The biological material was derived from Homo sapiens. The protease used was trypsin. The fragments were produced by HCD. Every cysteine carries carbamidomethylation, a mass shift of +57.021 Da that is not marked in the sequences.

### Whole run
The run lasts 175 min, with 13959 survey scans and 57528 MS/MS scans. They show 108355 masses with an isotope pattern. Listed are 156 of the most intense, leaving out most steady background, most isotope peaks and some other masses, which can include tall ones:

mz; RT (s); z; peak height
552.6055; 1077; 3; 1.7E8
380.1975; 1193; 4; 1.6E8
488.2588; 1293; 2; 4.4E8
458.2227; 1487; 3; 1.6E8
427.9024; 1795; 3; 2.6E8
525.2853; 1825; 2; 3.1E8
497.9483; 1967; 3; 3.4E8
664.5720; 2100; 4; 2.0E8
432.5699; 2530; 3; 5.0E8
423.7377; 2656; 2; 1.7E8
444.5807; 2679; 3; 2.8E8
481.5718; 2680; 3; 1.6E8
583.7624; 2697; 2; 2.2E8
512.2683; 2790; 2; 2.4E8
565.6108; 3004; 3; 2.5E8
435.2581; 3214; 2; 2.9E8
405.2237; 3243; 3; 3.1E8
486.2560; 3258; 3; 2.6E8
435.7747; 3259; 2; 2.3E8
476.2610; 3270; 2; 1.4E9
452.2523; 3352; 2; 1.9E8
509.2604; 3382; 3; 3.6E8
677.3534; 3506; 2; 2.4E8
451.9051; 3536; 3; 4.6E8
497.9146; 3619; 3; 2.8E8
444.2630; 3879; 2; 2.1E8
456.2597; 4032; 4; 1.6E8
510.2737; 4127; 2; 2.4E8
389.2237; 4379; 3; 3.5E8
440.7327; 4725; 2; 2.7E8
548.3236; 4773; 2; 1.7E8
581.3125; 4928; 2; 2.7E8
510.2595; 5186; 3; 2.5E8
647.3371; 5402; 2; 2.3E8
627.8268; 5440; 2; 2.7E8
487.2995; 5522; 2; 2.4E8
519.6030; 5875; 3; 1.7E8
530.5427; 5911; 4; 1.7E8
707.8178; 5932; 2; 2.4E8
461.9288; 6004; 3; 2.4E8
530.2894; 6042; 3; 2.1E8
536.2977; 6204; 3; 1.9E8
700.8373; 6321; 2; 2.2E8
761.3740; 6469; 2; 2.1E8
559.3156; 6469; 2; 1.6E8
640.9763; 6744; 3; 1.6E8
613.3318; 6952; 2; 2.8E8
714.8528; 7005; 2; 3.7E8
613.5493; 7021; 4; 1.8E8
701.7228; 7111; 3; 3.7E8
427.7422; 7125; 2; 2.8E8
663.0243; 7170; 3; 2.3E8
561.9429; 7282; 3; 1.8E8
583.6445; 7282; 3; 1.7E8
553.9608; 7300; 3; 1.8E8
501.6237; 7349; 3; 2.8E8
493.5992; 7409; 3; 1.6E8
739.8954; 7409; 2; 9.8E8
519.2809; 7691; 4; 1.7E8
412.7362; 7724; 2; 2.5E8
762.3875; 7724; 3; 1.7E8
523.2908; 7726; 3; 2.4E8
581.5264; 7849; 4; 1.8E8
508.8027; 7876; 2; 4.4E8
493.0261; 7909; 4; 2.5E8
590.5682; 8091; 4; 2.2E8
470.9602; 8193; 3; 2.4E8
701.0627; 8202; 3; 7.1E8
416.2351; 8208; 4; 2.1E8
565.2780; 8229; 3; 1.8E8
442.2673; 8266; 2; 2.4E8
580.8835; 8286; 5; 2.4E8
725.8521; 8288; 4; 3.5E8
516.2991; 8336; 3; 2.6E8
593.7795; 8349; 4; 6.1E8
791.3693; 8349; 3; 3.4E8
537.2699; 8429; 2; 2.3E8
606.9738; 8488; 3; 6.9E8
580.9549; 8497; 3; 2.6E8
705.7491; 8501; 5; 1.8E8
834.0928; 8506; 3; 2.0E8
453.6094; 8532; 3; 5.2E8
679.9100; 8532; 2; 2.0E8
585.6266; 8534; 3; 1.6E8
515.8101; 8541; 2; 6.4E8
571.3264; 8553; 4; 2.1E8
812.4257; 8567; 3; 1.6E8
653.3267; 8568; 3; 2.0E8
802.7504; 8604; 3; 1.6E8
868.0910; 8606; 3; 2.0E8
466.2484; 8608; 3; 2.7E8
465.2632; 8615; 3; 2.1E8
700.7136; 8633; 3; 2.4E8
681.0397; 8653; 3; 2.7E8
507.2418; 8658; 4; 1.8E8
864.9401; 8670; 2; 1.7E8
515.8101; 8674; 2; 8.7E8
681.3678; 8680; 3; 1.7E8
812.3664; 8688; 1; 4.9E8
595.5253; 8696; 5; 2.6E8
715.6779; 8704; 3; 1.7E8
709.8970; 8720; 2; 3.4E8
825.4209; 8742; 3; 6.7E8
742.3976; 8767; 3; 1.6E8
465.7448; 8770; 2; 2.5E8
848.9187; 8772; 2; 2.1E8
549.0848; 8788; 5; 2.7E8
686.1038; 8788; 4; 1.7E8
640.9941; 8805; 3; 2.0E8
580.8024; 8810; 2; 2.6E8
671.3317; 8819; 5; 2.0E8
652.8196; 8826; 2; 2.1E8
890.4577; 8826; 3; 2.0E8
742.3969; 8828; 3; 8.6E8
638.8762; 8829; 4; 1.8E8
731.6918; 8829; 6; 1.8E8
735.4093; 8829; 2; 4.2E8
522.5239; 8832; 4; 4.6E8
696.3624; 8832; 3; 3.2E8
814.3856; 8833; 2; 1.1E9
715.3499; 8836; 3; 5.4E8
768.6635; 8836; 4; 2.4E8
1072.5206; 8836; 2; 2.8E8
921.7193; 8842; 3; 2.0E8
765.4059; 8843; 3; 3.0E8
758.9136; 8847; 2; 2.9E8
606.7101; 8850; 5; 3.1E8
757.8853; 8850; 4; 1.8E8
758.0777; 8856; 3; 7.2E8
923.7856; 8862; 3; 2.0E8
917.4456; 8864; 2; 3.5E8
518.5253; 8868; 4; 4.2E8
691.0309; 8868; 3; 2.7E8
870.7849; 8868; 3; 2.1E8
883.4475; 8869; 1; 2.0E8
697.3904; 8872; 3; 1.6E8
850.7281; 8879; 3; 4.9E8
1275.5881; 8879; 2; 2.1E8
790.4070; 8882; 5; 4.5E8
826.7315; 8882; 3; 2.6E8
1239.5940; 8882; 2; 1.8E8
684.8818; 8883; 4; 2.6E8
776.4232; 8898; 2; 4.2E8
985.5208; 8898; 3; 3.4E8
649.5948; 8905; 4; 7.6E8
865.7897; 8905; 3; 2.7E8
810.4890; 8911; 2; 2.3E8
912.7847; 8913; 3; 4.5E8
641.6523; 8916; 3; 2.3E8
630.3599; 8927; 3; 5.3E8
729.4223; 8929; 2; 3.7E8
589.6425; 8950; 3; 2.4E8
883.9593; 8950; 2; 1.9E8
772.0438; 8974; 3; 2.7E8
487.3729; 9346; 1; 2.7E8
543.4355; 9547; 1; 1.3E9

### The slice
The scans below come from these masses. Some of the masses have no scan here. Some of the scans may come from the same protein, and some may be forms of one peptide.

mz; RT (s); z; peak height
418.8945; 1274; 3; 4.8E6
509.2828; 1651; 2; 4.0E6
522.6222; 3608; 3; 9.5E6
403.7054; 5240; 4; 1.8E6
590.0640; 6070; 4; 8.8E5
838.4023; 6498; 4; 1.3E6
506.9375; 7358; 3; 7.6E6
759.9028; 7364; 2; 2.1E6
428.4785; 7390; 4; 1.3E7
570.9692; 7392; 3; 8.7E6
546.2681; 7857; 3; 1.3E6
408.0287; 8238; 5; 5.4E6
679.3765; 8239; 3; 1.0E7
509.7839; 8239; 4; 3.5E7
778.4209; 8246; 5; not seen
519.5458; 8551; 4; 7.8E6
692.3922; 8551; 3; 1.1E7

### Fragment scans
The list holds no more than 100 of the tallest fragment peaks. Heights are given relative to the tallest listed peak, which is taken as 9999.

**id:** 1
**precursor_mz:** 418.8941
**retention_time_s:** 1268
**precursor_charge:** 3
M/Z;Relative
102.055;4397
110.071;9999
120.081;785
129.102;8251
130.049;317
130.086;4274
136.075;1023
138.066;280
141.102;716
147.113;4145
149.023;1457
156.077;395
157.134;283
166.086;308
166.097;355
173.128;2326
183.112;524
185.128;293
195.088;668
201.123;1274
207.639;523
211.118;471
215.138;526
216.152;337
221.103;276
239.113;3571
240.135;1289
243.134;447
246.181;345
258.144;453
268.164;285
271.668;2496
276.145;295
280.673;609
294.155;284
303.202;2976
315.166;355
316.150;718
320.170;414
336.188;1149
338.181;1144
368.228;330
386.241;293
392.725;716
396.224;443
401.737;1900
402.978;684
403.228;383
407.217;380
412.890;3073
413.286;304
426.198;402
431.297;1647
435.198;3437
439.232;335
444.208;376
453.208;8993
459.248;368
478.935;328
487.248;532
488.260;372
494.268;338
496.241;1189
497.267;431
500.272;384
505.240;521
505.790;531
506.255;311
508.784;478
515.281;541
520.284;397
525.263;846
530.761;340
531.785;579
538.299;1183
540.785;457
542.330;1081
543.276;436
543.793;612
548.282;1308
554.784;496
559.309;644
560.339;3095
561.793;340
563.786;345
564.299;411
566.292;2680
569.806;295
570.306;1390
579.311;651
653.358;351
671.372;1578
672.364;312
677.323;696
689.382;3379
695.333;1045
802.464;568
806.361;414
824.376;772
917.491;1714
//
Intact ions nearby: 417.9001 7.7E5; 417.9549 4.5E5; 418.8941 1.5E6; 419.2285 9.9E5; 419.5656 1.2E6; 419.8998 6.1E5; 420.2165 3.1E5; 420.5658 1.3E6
Suggested sequence: HTVDIEEKGVK (very high)
From: Septin-5 (SEPTIN5, Q99719)
What each peak is:
immonium E 102.06
immonium H 110.07
y1-H2O 129.10
y1-NH3 130.09
y1 147.11
int(TV-CO) 173.13
int(TV-H2O) 183.11
int(TV) 201.12
y4-NH3²⁺ 207.64
a2 211.12
int(IE-CO) 215.14
y4²⁺ 216.15
b2-H2O 221.10
b2 239.11
int(EK-H2O) 240.14
int(IE) 243.13
y2 246.18
int(EK) 258.14
y5-H2O²⁺ 271.67
y5²⁺ 280.67
y3 303.20
int(EKG) 315.17
int(TVD) 316.15
b3-H2O 320.17
y6-H2O²⁺ 336.19
b3 338.18
y7²⁺ 401.74
parent-H2O³⁺ 412.89
y4-H2O 413.29
y4 431.30
b4-H2O 435.20
int(EEKG) 444.21
b4 453.21
y8²⁺ 459.25
b9-H2O²⁺ 496.24
y9-NH3²⁺ 500.27
y9²⁺ 508.78
a5 538.30
y5-H2O 542.33
b5-H2O 548.28
b10²⁺ 554.78
y10²⁺ 559.31
y5 560.34
b5 566.29
y6-H2O 671.37
b6-H2O 677.32
y6 689.38
b6 695.33
y7 802.46
b7-H2O 806.36
b7 824.38
y8 917.49

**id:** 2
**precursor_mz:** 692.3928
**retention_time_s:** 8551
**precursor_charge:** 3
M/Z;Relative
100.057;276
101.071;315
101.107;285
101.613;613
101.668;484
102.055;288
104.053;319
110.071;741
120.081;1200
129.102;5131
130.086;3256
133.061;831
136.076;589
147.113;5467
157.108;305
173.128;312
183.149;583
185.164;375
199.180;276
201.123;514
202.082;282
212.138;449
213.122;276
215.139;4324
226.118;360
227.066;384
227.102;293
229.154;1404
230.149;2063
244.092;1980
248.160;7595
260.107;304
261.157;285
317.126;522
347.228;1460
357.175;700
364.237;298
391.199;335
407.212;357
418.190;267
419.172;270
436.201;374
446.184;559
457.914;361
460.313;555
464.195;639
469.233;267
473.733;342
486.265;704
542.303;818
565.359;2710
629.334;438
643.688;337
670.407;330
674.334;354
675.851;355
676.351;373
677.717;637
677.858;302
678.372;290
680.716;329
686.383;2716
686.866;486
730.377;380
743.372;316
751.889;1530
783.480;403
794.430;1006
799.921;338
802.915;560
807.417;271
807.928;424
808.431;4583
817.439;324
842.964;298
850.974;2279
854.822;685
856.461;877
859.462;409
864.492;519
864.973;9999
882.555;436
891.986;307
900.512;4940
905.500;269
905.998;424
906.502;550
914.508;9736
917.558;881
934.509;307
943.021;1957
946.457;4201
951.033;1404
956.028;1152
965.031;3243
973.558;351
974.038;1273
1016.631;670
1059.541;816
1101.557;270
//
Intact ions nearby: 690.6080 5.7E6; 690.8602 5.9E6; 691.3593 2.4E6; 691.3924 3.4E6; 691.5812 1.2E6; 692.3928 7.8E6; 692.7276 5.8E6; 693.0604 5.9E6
Suggested sequence: RTQGVSTTDLVGRMLLVTK (very high)
From: Ethanolamine-phosphate cytidylyltransferase (PCYT2, Q99447)
What each peak is:
immonium Q 101.07
immonium K 101.11
immonium M 104.05
y1-H2O 129.10
y1-NH3 130.09
y1 147.11
int(VT-CO) 173.13
int(VT) 201.12
y2-H2O 230.15
y2 248.16
y3 347.23
b8-H2O²⁺ 407.21
y4 460.31
b9²⁺ 473.73
b5 542.30
y10²⁺ 565.36
b6 629.33
b13-NH3²⁺ 677.86
b7 730.38
b14-NH3²⁺ 743.37
b14²⁺ 751.89
b15-NH3²⁺ 799.92
b15²⁺ 808.43
b16-NH3²⁺ 856.46
b16²⁺ 864.97
y17-H2O²⁺ 900.51
b17-H2O²⁺ 905.50
b17-NH3²⁺ 906.00
b17-NH3²⁺ isotope 906.50
b17²⁺ 914.51
y8 917.56
b9 946.46
y18-H2O²⁺ 951.03
b18-H2O²⁺ 956.03
b18²⁺ 965.03
y9 1016.63
b10 1059.54

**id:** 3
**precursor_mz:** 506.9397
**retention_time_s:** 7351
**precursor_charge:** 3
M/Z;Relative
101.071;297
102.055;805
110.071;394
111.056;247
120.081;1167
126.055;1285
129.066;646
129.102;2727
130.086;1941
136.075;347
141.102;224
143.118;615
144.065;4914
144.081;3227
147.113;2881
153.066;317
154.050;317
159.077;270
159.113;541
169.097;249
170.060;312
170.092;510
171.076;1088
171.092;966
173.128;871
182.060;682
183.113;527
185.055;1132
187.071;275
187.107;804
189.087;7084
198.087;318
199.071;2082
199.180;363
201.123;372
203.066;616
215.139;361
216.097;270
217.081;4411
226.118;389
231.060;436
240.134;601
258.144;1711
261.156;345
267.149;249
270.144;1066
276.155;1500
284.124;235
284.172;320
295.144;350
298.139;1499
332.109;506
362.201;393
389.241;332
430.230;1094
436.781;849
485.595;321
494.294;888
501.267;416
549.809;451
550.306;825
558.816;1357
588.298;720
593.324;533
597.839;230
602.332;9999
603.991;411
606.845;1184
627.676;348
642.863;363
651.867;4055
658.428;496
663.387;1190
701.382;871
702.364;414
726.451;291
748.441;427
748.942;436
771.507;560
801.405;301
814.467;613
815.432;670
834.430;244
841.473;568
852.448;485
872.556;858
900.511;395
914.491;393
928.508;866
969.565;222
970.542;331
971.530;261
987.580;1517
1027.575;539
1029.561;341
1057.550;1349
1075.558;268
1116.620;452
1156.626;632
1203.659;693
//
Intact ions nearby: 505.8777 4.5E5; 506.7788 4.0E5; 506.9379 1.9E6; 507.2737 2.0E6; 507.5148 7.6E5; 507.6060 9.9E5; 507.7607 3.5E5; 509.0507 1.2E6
Suggested sequence: DTVSEDTIRLIEK (very high)
From: Ribosome-recycling factor, mitochondrial (MRRF, Q96E11)
What each peak is:
immonium E 102.06
y1-H2O 129.10
y1-NH3 130.09
y1 147.11
int(VS-CO) 159.11
int(VS-H2O) 169.10
int(TV-CO) 173.13
int(TV-H2O) 183.11
int(VS) 187.11
a2 189.09
b2-H2O 199.07
int(TV) 201.12
int(TI) 215.14
b2 217.08
y2-H2O 258.14
y2 276.16
b3-H2O 298.14
int(SED) 332.11
y3 389.24
y7²⁺ 436.78
y8²⁺ 494.29
parent-NH3³⁺ 501.27
y9-H2O²⁺ 549.81
y9-NH3²⁺ 550.31
y9²⁺ 558.82
y10-H2O²⁺ 593.32
y10²⁺ 602.33
y11-H2O²⁺ 642.86
y11²⁺ 651.87
y5 658.43
y6 771.51
y7 872.56
y8-H2O 969.57
y8 987.58
y9 1116.62
y10 1203.66

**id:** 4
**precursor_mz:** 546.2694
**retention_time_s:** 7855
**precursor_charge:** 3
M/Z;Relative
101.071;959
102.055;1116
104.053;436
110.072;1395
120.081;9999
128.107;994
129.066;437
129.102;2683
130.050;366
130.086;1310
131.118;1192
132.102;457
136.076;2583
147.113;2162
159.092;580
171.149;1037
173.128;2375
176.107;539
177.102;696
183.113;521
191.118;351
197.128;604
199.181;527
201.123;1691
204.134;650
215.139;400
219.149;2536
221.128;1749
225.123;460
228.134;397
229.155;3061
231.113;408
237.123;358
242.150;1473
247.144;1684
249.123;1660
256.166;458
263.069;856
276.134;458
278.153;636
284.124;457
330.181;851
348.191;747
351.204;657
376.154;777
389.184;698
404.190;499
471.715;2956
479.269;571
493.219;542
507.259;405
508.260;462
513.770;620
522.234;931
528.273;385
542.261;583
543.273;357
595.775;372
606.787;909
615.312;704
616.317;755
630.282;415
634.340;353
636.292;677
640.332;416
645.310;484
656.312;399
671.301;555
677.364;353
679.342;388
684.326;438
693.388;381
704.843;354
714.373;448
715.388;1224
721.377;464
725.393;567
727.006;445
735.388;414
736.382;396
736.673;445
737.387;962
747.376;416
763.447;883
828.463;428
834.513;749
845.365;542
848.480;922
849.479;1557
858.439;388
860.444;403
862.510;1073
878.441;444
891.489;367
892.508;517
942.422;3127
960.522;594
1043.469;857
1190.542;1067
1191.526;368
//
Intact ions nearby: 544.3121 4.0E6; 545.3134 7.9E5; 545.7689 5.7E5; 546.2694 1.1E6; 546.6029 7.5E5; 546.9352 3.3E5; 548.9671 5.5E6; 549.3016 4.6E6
Suggested sequence: VTFVFTPSQHWCK (very high)
From: N-acyl-phosphatidylethanolamine-hydrolyzing phospholipase D (NAPEPLD, Q6IQ20)
What each peak is:
immonium Q 101.07
immonium H 110.07
immonium F 120.08
y1-H2O 129.10
y1-NH3 130.09
y1 147.11
immonium W 159.09
a2 173.13
b2-H2O 183.11
b2 201.12
b3-H2O 330.18
b3 348.19
y7²⁺ 471.72
y3 493.22
y8²⁺ 522.23
y9²⁺ 595.78
y4 630.28
y10-H2O²⁺ 636.29
y10²⁺ 645.31
b6-H2O 677.36
y6 845.37
y7 942.42
y8 1043.47
y9 1190.54

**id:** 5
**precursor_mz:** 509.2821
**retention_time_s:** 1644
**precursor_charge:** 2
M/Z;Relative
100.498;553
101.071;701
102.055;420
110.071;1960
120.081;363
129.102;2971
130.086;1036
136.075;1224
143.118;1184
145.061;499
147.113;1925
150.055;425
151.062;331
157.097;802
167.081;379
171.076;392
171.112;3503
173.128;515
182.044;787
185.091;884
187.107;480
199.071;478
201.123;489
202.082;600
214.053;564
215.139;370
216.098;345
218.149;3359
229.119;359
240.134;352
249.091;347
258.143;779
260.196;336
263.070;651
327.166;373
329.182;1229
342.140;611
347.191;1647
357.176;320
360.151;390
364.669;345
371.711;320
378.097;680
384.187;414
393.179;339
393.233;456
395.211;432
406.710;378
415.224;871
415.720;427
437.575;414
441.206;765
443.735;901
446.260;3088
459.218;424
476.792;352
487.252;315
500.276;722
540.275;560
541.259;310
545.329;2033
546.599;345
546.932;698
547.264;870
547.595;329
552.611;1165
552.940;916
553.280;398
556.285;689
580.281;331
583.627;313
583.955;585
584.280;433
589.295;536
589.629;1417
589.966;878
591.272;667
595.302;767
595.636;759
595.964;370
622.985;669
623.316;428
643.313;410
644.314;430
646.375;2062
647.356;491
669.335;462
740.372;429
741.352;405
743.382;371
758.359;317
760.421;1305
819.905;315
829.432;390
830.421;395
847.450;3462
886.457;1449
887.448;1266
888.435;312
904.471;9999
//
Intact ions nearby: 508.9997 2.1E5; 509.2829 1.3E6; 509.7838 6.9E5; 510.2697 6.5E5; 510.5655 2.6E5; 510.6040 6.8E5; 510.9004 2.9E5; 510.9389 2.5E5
Suggested sequence: IGSNTVVEAK (very high)
From: Septin-5 (SEPTIN5, Q99719)
What each peak is:
immonium E 102.06
y1-H2O 129.10
y1-NH3 130.09
a2 143.12
int(GS) 145.06
y1 147.11
b2 171.11
y2-NH3 201.12
int(SN) 202.08
int(NT) 216.10
y2 218.15
int(VE) 229.12
b3-H2O 240.13
b3 258.14
y3-H2O 329.18
y3 347.19
int(GSNT) 360.15
y7-H2O²⁺ 371.71
y8-H2O²⁺ 415.22
y8-NH3²⁺ 415.72
y9-H2O²⁺ 443.74
y4 446.26
parent-H2O²⁺ 500.28
y5 545.33
y6 646.38
y7 760.42
y8-H2O 829.43
y8-NH3 830.42
y8 847.45
y9-H2O 886.46
y9-NH3 887.45
y9 904.47

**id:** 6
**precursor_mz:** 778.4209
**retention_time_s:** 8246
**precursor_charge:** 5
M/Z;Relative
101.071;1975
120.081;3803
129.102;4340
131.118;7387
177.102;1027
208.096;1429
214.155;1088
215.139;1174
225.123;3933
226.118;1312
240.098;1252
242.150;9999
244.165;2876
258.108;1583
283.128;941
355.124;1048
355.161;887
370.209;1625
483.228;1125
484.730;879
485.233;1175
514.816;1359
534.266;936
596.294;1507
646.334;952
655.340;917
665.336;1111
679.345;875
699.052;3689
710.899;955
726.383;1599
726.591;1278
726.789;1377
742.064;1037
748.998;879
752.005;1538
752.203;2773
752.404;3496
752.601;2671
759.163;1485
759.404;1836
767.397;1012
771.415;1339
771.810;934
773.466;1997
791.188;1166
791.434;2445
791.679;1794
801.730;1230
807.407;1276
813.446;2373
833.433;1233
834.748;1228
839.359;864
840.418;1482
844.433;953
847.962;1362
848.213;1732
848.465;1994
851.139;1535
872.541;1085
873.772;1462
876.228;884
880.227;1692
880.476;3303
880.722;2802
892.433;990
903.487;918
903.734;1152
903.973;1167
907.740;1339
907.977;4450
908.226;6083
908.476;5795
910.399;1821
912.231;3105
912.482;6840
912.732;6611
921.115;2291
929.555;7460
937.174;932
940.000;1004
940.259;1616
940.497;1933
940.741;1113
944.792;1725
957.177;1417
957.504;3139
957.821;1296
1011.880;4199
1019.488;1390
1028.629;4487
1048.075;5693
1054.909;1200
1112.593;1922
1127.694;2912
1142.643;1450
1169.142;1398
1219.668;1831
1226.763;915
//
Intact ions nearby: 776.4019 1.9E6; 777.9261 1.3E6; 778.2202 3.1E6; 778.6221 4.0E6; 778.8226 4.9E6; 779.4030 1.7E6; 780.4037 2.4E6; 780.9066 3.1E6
Suggested sequence: LQQENLKPQEQLTLEPYERDHAVVVGVYRPLPK isolated at M+1 (high)
From: RNA 2'-O-methyltransferase FBLL1 (FBLL1, A6NHQ2)
What each peak is:
immonium Q 101.07
y1-H2O 129.10
a2 214.16
b2-NH3 225.12
b2 242.15
y2 244.17
int(PQE) 355.16
b3 370.21
int(QENL) 485.23
y9²⁺ 514.82
y18³⁺ 699.05
b6 726.38
y19³⁺ 742.06
b13-NH3²⁺ 767.40
y6 773.47
y21³⁺ 813.45
y22³⁺ 851.14
y7 872.54
y8 929.56
y26³⁺ 1011.88
y9 1028.63
y18²⁺ 1048.08
y19²⁺ 1112.59
y10 1127.69
y20²⁺ 1169.14
y21²⁺ 1219.67
y11 1226.76

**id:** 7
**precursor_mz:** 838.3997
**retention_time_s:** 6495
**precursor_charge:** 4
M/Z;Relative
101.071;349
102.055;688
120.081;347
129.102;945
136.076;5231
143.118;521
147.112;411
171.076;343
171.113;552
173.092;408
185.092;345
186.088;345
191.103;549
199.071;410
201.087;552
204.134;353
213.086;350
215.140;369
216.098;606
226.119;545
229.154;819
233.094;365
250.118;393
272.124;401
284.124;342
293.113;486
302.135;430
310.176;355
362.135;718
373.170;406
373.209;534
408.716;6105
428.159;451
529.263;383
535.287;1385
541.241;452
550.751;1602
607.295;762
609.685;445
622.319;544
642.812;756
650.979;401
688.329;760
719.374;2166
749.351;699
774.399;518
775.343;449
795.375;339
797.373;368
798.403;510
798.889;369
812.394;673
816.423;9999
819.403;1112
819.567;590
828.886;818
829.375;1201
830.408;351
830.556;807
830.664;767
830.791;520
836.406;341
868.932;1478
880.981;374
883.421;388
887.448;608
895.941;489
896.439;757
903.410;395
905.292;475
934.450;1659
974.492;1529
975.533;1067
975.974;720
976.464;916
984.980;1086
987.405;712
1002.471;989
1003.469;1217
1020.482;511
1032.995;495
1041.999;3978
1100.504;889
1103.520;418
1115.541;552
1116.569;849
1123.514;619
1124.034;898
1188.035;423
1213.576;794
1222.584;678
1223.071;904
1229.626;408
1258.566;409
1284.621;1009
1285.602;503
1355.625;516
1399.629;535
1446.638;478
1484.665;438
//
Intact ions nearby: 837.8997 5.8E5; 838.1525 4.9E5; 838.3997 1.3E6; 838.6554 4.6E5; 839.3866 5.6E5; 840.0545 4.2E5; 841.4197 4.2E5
Suggested sequence: VATQEGKEITCRSYLMTNYESAPPSPQYK isolated at M+2 (high)
From: Gamma-glutamylcyclotransferase (GGCT, O75223)
What each peak is:
immonium Q 101.07
immonium E 102.06
y1-H2O 129.10
immonium Y 136.08
a2 143.12
y1 147.11
b2 171.11
int(AT) 173.09
int(PS) 185.09
int(IT) 215.14
int(TN) 216.10
int(PQ) 226.12
int(MT) 233.09
int(YE) 293.11
y2 310.18
y7²⁺ 408.72
b5 529.26
y4 535.29
y5 622.32
y6 719.37
b19³⁺ 749.35
y27⁴⁺ 795.38
y7-H2O 798.40
b14²⁺ 812.39
y7 816.42
b15²⁺ 868.93
y8 887.45
b16²⁺ 934.45
y9 974.49
b17-H2O²⁺ 975.97
b17-NH3²⁺ 976.46
b17²⁺ 984.98
b18-H2O²⁺ 1033.00
b18²⁺ 1042.00
y10 1103.52
b19²⁺ 1123.51
b20²⁺ 1188.04
b21-H2O²⁺ 1222.58
b21-NH3²⁺ 1223.07
b22-NH3²⁺ 1258.57
b24-NH3²⁺ 1355.63

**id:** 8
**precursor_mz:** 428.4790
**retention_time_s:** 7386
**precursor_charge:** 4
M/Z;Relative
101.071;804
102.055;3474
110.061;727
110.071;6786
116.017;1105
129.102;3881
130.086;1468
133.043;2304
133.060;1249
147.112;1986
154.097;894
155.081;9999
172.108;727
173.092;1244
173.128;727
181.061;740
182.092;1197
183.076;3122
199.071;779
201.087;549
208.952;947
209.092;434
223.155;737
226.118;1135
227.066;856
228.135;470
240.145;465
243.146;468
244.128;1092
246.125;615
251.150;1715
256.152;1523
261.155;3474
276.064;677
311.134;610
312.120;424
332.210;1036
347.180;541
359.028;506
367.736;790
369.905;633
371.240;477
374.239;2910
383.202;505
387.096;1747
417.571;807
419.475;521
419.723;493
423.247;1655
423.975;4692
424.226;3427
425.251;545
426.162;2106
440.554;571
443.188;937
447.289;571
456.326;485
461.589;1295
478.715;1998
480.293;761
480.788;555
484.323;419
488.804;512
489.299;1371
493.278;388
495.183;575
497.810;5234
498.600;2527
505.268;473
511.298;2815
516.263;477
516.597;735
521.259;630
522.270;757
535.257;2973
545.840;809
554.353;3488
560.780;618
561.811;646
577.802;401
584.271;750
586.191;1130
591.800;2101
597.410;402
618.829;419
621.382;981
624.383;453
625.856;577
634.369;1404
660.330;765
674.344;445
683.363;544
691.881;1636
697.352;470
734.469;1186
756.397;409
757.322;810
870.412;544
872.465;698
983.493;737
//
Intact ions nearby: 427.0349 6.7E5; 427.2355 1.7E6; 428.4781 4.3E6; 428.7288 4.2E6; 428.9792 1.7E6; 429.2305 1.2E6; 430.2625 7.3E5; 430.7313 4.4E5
Suggested sequence: QAEDCITRLIHLNK (very high)
From: Glutathione S-transferase LANCL1 (LANCL1, O43813)
What each peak is:
a1 101.07
immonium E 102.06
immonium H 110.07
y1-H2O 129.10
y1-NH3 130.09
immonium C(cam) 133.04
y1 147.11
a2 172.11
int(AE-CO) 173.09
b2-H2O 182.09
b2-NH3 183.08
int(AE) 201.09
int(IH-CO) 223.16
int(LN) 228.14
y2-H2O 243.15
y2-NH3 244.13
int(IH) 251.15
y4²⁺ 256.15
y2 261.16
int(DC) 276.06
b3-H2O 311.13
b3-NH3 312.12
y8³⁺ 332.21
y9³⁺ 369.91
int(ITR) 371.24
y3 374.24
y10³⁺ 423.25
parent-H2O⁴⁺ 423.98
parent-NH3⁴⁺ 424.23
b4-H2O 426.16
y7²⁺ 447.29
y11³⁺ 461.59
b8-H2O²⁺ 478.72
int(ITRL) 484.32
y8-H2O²⁺ 488.80
y8-NH3²⁺ 489.30
y8²⁺ 497.81
y4 511.30
b13³⁺ 522.27
b9-H2O²⁺ 535.26
y9-NH3²⁺ 545.84
y9²⁺ 554.35
b5-H2O 586.19
b10-H2O²⁺ 591.80
y5 624.38
y10-NH3²⁺ 625.86
y10²⁺ 634.37
b11-H2O²⁺ 660.33
y11-NH3²⁺ 683.36
y11²⁺ 691.88
y12²⁺ 756.40

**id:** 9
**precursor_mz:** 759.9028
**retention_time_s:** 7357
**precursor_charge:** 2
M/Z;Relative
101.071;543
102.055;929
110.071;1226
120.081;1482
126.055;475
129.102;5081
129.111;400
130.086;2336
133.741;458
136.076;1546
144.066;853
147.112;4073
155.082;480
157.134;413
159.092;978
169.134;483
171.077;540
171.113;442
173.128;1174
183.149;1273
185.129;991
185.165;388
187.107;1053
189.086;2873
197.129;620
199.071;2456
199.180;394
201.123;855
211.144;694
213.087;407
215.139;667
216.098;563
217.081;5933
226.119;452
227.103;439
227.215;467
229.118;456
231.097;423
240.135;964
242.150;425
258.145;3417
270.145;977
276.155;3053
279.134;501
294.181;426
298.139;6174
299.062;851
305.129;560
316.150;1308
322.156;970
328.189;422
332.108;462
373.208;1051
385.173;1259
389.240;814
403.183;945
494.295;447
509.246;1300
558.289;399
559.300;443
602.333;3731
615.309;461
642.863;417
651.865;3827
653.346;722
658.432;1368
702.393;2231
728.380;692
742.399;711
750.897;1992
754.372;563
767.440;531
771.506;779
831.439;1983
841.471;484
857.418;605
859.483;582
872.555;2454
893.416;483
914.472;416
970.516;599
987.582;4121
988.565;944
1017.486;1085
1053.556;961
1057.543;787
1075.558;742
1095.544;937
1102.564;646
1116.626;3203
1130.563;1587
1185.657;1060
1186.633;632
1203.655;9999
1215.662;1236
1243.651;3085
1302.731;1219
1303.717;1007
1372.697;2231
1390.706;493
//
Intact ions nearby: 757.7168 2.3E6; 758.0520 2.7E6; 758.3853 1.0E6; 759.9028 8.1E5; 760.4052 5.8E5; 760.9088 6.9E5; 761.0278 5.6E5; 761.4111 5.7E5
Same neutral mass as scan 3, in a different charge state and at about the same time. Shared peaks include scan 3's y6, y7, y8, y8²⁺, y9, y10, y10²⁺ and y11²⁺.
Suggested sequence: DTVSEDTIRLIEK (very high)
From: Ribosome-recycling factor, mitochondrial (MRRF, Q96E11)
What each peak is:
immonium E 102.06
y1-H2O 129.10
y1-NH3 130.09
y1 147.11
int(TV-CO) 173.13
int(VS) 187.11
a2 189.09
int(TI-H2O) 197.13
b2-H2O 199.07
int(TV) 201.12
int(TI) 215.14
b2 217.08
y2-H2O 258.15
y2 276.16
b3-H2O 298.14
b3 316.15
int(SED) 332.11
b4-H2O 385.17
y3 389.24
b4 403.18
y8²⁺ 494.30
b9²⁺ 509.25
y10²⁺ 602.33
y11-H2O²⁺ 642.86
y11²⁺ 651.87
y5 658.43
y12²⁺ 702.39
parent-H2O²⁺ 750.90
y6 771.51
y7 872.56
y8 987.58
b9 1017.49
y9 1116.63
b10 1130.56
y10-H2O 1185.66
y10-NH3 1186.63
y10 1203.66
a11 1215.66
b11 1243.65
y11 1302.73
b12 1372.70

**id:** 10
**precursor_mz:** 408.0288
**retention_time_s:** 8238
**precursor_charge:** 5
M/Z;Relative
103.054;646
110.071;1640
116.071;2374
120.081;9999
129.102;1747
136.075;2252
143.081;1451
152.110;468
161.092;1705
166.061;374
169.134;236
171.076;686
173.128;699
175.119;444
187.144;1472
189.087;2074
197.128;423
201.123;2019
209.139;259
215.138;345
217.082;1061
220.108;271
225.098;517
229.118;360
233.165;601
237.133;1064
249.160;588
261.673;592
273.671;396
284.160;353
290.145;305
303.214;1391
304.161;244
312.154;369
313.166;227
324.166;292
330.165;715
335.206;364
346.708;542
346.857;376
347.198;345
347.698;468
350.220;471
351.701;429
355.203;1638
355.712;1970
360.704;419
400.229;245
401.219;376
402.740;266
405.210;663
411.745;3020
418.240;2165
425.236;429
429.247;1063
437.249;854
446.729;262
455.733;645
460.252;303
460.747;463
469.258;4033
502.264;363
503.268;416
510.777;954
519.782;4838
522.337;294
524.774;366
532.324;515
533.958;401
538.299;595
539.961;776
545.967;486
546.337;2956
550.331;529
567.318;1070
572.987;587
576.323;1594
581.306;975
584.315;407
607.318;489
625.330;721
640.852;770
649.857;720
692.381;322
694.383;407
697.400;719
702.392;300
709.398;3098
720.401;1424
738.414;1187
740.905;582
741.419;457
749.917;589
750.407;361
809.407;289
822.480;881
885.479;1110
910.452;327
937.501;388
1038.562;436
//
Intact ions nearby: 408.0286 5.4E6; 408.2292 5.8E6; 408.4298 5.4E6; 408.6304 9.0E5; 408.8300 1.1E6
Suggested sequence: STLVHSLFLTDLYKDRK (very high)
From: Septin-5 (SEPTIN5, Q99719)
What each peak is:
immonium H 110.07
immonium F 120.08
y1-H2O 129.10
immonium Y 136.08
y2²⁺ 152.11
a2 161.09
b2-H2O 171.08
int(SL-CO) 173.13
int(TL-CO) 187.14
b2 189.09
int(TL-H2O) 197.13
int(SL) 201.12
int(VH-CO) 209.14
int(TL) 215.14
int(TD) 217.08
int(HS) 225.10
int(DL) 229.12
int(VH) 237.13
y4²⁺ 273.67
b3-H2O 284.16
y2 303.21
b6-H2O²⁺ 304.16
int(LTD-H2O) 312.15
b6²⁺ 313.17
int(VHS) 324.17
int(LTD) 330.17
y8³⁺ 346.86
int(LVH) 350.22
y5²⁺ 355.20
b7-H2O²⁺ 360.70
y3-H2O 400.23
y6-H2O²⁺ 402.74
y6²⁺ 411.75
y3 418.24
int(LVHS) 437.25
y7-H2O²⁺ 460.25
y7-NH3²⁺ 460.75
y7²⁺ 469.26
y8-H2O²⁺ 510.78
y8²⁺ 519.78
b5 538.30
y13³⁺ 545.97
y4 546.34
y9-H2O²⁺ 567.32
y9²⁺ 576.32
b6-H2O 607.32
b6 625.33
y10-H2O²⁺ 640.85
y10²⁺ 649.86
y11-H2O²⁺ 697.40
y5 709.40
b7-H2O 720.40
b7 738.41
y12-H2O²⁺ 740.91
y12²⁺ 749.92
y6 822.48
b8 885.48
y7 937.50
y8 1038.56

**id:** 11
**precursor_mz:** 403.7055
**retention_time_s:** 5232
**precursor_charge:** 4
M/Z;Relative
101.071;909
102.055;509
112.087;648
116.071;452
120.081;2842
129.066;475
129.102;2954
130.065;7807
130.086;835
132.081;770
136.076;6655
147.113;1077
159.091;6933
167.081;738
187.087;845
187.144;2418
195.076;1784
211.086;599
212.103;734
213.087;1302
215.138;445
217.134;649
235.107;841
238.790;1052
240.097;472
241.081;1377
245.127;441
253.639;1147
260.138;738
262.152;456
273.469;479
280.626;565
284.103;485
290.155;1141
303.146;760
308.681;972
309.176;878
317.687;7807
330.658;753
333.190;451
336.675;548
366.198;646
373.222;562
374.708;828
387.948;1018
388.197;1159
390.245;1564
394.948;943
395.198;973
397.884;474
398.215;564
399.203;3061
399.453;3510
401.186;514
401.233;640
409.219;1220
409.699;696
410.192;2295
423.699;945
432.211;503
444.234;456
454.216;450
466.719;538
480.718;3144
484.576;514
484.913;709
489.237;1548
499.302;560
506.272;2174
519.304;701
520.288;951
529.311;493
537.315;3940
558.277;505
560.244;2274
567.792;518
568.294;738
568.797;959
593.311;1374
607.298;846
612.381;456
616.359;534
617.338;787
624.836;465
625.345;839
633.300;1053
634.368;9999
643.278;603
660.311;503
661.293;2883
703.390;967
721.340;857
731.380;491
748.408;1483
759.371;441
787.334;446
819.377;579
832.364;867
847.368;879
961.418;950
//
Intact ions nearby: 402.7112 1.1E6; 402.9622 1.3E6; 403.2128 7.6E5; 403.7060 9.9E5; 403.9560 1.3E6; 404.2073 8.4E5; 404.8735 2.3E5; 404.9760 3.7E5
Suggested sequence: QEYRTWNPFRSK (very high)
From: RNA 2'-O-methyltransferase FBLL1 (FBLL1, A6NHQ2)
What each peak is:
a1 101.07
immonium E 102.06
immonium R-NH3 112.09
immonium F 120.08
y1-H2O 129.10
y1-NH3 130.09
immonium Y 136.08
y1 147.11
immonium W 159.09
int(NP) 212.10
int(PF-CO) 217.13
b2-H2O 240.10
b2-NH3 241.08
int(PF) 245.13
b4-NH3²⁺ 280.63
y5-H2O²⁺ 308.68
y5-NH3²⁺ 309.18
y5²⁺ 317.69
b5-H2O²⁺ 330.66
y6-NH3²⁺ 366.20
y3-NH3 373.22
y6²⁺ 374.71
y3 390.25
y9³⁺ 397.88
y9³⁺ isotope 398.22
parent-H2O⁴⁺ 399.20
parent-NH3⁴⁺ 399.45
b6-H2O²⁺ 423.70
int(RTW) 444.23
b7-H2O²⁺ 480.72
b11³⁺ 489.24
y4-H2O 519.30
y4-NH3 520.29
y4 537.32
int(RTWN) 558.28
b4-NH3 560.24
int(YRTW) 607.30
y5-H2O 616.36
y5-NH3 617.34
y5 634.37
b5-H2O 660.31
b5-NH3 661.29
y6-NH3 731.38
y6 748.41
b6-NH3 847.37
b7-NH3 961.42

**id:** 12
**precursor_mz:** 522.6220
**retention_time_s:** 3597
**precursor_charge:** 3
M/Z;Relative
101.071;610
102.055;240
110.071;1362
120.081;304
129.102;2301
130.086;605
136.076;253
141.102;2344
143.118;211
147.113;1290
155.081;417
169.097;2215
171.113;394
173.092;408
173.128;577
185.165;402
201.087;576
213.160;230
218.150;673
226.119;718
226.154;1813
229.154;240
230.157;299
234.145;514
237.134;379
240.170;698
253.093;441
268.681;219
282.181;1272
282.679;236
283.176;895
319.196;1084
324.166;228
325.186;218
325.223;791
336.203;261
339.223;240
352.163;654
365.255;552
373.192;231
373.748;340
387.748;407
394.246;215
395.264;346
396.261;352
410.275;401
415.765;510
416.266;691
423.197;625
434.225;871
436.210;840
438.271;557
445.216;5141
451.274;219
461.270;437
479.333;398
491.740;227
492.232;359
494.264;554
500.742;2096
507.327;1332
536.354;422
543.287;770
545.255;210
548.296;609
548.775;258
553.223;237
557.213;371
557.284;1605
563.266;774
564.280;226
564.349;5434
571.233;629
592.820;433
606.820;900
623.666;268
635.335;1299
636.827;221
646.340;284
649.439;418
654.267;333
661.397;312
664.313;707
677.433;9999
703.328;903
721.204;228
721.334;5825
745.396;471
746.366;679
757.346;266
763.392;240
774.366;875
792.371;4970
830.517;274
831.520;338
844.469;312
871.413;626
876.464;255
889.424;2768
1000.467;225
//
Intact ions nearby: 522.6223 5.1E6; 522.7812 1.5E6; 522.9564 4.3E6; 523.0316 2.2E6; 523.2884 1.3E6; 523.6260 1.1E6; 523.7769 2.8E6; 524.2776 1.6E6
Suggested sequence: unassigned

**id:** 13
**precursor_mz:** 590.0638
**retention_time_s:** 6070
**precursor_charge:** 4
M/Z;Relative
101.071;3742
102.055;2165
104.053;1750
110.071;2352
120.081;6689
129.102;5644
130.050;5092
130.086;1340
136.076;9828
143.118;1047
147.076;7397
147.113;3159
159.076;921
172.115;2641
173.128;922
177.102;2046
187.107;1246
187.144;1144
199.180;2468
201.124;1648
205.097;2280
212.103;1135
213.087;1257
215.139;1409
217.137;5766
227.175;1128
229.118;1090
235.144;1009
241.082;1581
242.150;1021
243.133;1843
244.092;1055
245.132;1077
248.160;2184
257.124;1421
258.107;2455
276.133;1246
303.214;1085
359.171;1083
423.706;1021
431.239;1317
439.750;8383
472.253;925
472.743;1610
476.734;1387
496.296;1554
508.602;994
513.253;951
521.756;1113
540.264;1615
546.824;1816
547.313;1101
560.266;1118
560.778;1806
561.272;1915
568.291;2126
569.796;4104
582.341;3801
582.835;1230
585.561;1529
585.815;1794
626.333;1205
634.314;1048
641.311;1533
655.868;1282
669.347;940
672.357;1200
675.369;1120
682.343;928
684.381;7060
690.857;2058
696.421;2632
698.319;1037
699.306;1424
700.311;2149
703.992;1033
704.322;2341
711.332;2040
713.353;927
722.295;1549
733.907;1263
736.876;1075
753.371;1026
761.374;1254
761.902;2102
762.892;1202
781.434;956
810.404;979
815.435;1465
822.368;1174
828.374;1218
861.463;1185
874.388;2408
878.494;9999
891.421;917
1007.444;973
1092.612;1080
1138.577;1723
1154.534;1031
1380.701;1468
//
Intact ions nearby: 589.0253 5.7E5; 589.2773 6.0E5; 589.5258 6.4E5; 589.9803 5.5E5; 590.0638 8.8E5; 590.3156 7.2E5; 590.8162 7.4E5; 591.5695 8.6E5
Suggested sequence: QDIDKQYVGFATLPNQVHRK (very high)
From: Septin-5 (SEPTIN5, Q99719)
What each peak is:
a1 101.07
immonium H 110.07
immonium F 120.08
y1-H2O 129.10
y1-NH3 130.09
immonium Y 136.08
y1 147.11
b2 244.09
int(GFA) 276.13
y2 303.21
y7-NH3²⁺ 431.24
y7²⁺ 439.75
y8²⁺ 496.30
y9²⁺ 546.82
y10²⁺ 582.34
parent-H2O⁴⁺ 585.56
parent-NH3⁴⁺ 585.82
y11²⁺ 655.87
y12-H2O²⁺ 675.37
y12²⁺ 684.38
b6-NH3 711.33
y13²⁺ 733.91
y6 781.43
y14²⁺ 815.44
y7-NH3 861.46
b7-NH3 874.39
y7 878.49
b7 891.42
y9 1092.61

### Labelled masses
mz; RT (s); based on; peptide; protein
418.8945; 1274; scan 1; HTVDIEEKGVK; SEPTIN5
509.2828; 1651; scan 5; IGSNTVVEAK; SEPTIN5
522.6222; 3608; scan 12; not assigned; -
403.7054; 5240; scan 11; QEYRTWNPFRSK; FBLL1
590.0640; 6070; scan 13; QDIDKQYVGFATLPNQVHRK; SEPTIN5
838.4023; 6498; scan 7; VATQEGKEITCRSYLMTNYESAPPSPQYK isolated at M+2; GGCT
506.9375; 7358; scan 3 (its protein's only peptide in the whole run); DTVSEDTIRLIEK; MRRF (rests on one peptide)
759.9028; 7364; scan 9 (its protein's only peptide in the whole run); DTVSEDTIRLIEK; MRRF (rests on one peptide)
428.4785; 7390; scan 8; QAEDCITRLIHLNK; LANCL1
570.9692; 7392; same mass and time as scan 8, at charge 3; QAEDCITRLIHLNK; LANCL1
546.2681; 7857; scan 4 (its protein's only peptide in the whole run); VTFVFTPSQHWCK; NAPEPLD (rests on one peptide)
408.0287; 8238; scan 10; STLVHSLFLTDLYKDRK; SEPTIN5
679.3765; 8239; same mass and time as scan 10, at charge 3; STLVHSLFLTDLYKDRK; SEPTIN5
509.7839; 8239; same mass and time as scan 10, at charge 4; STLVHSLFLTDLYKDRK; SEPTIN5
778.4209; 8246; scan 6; LQQENLKPQEQLTLEPYERDHAVVVGVYRPLPK isolated at M+1; FBLL1
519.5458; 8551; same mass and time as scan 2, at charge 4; RTQGVSTTDLVGRMLLVTK; PCYT2
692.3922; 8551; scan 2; RTQGVSTTDLVGRMLLVTK; PCYT2

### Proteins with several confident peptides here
- Scans 1, 5, 10 and 13: 4 peptides of Septin-5 (SEPTIN5, Q99719). These scans cover residues 18-37, 58-74, 91-101 and 247-256 of its 369 residues.
- Scans 6 and 11: 2 peptides of RNA 2'-O-methyltransferase FBLL1 (FBLL1, A6NHQ2). These scans cover residues 144-155 and 298-330 of its 334 residues.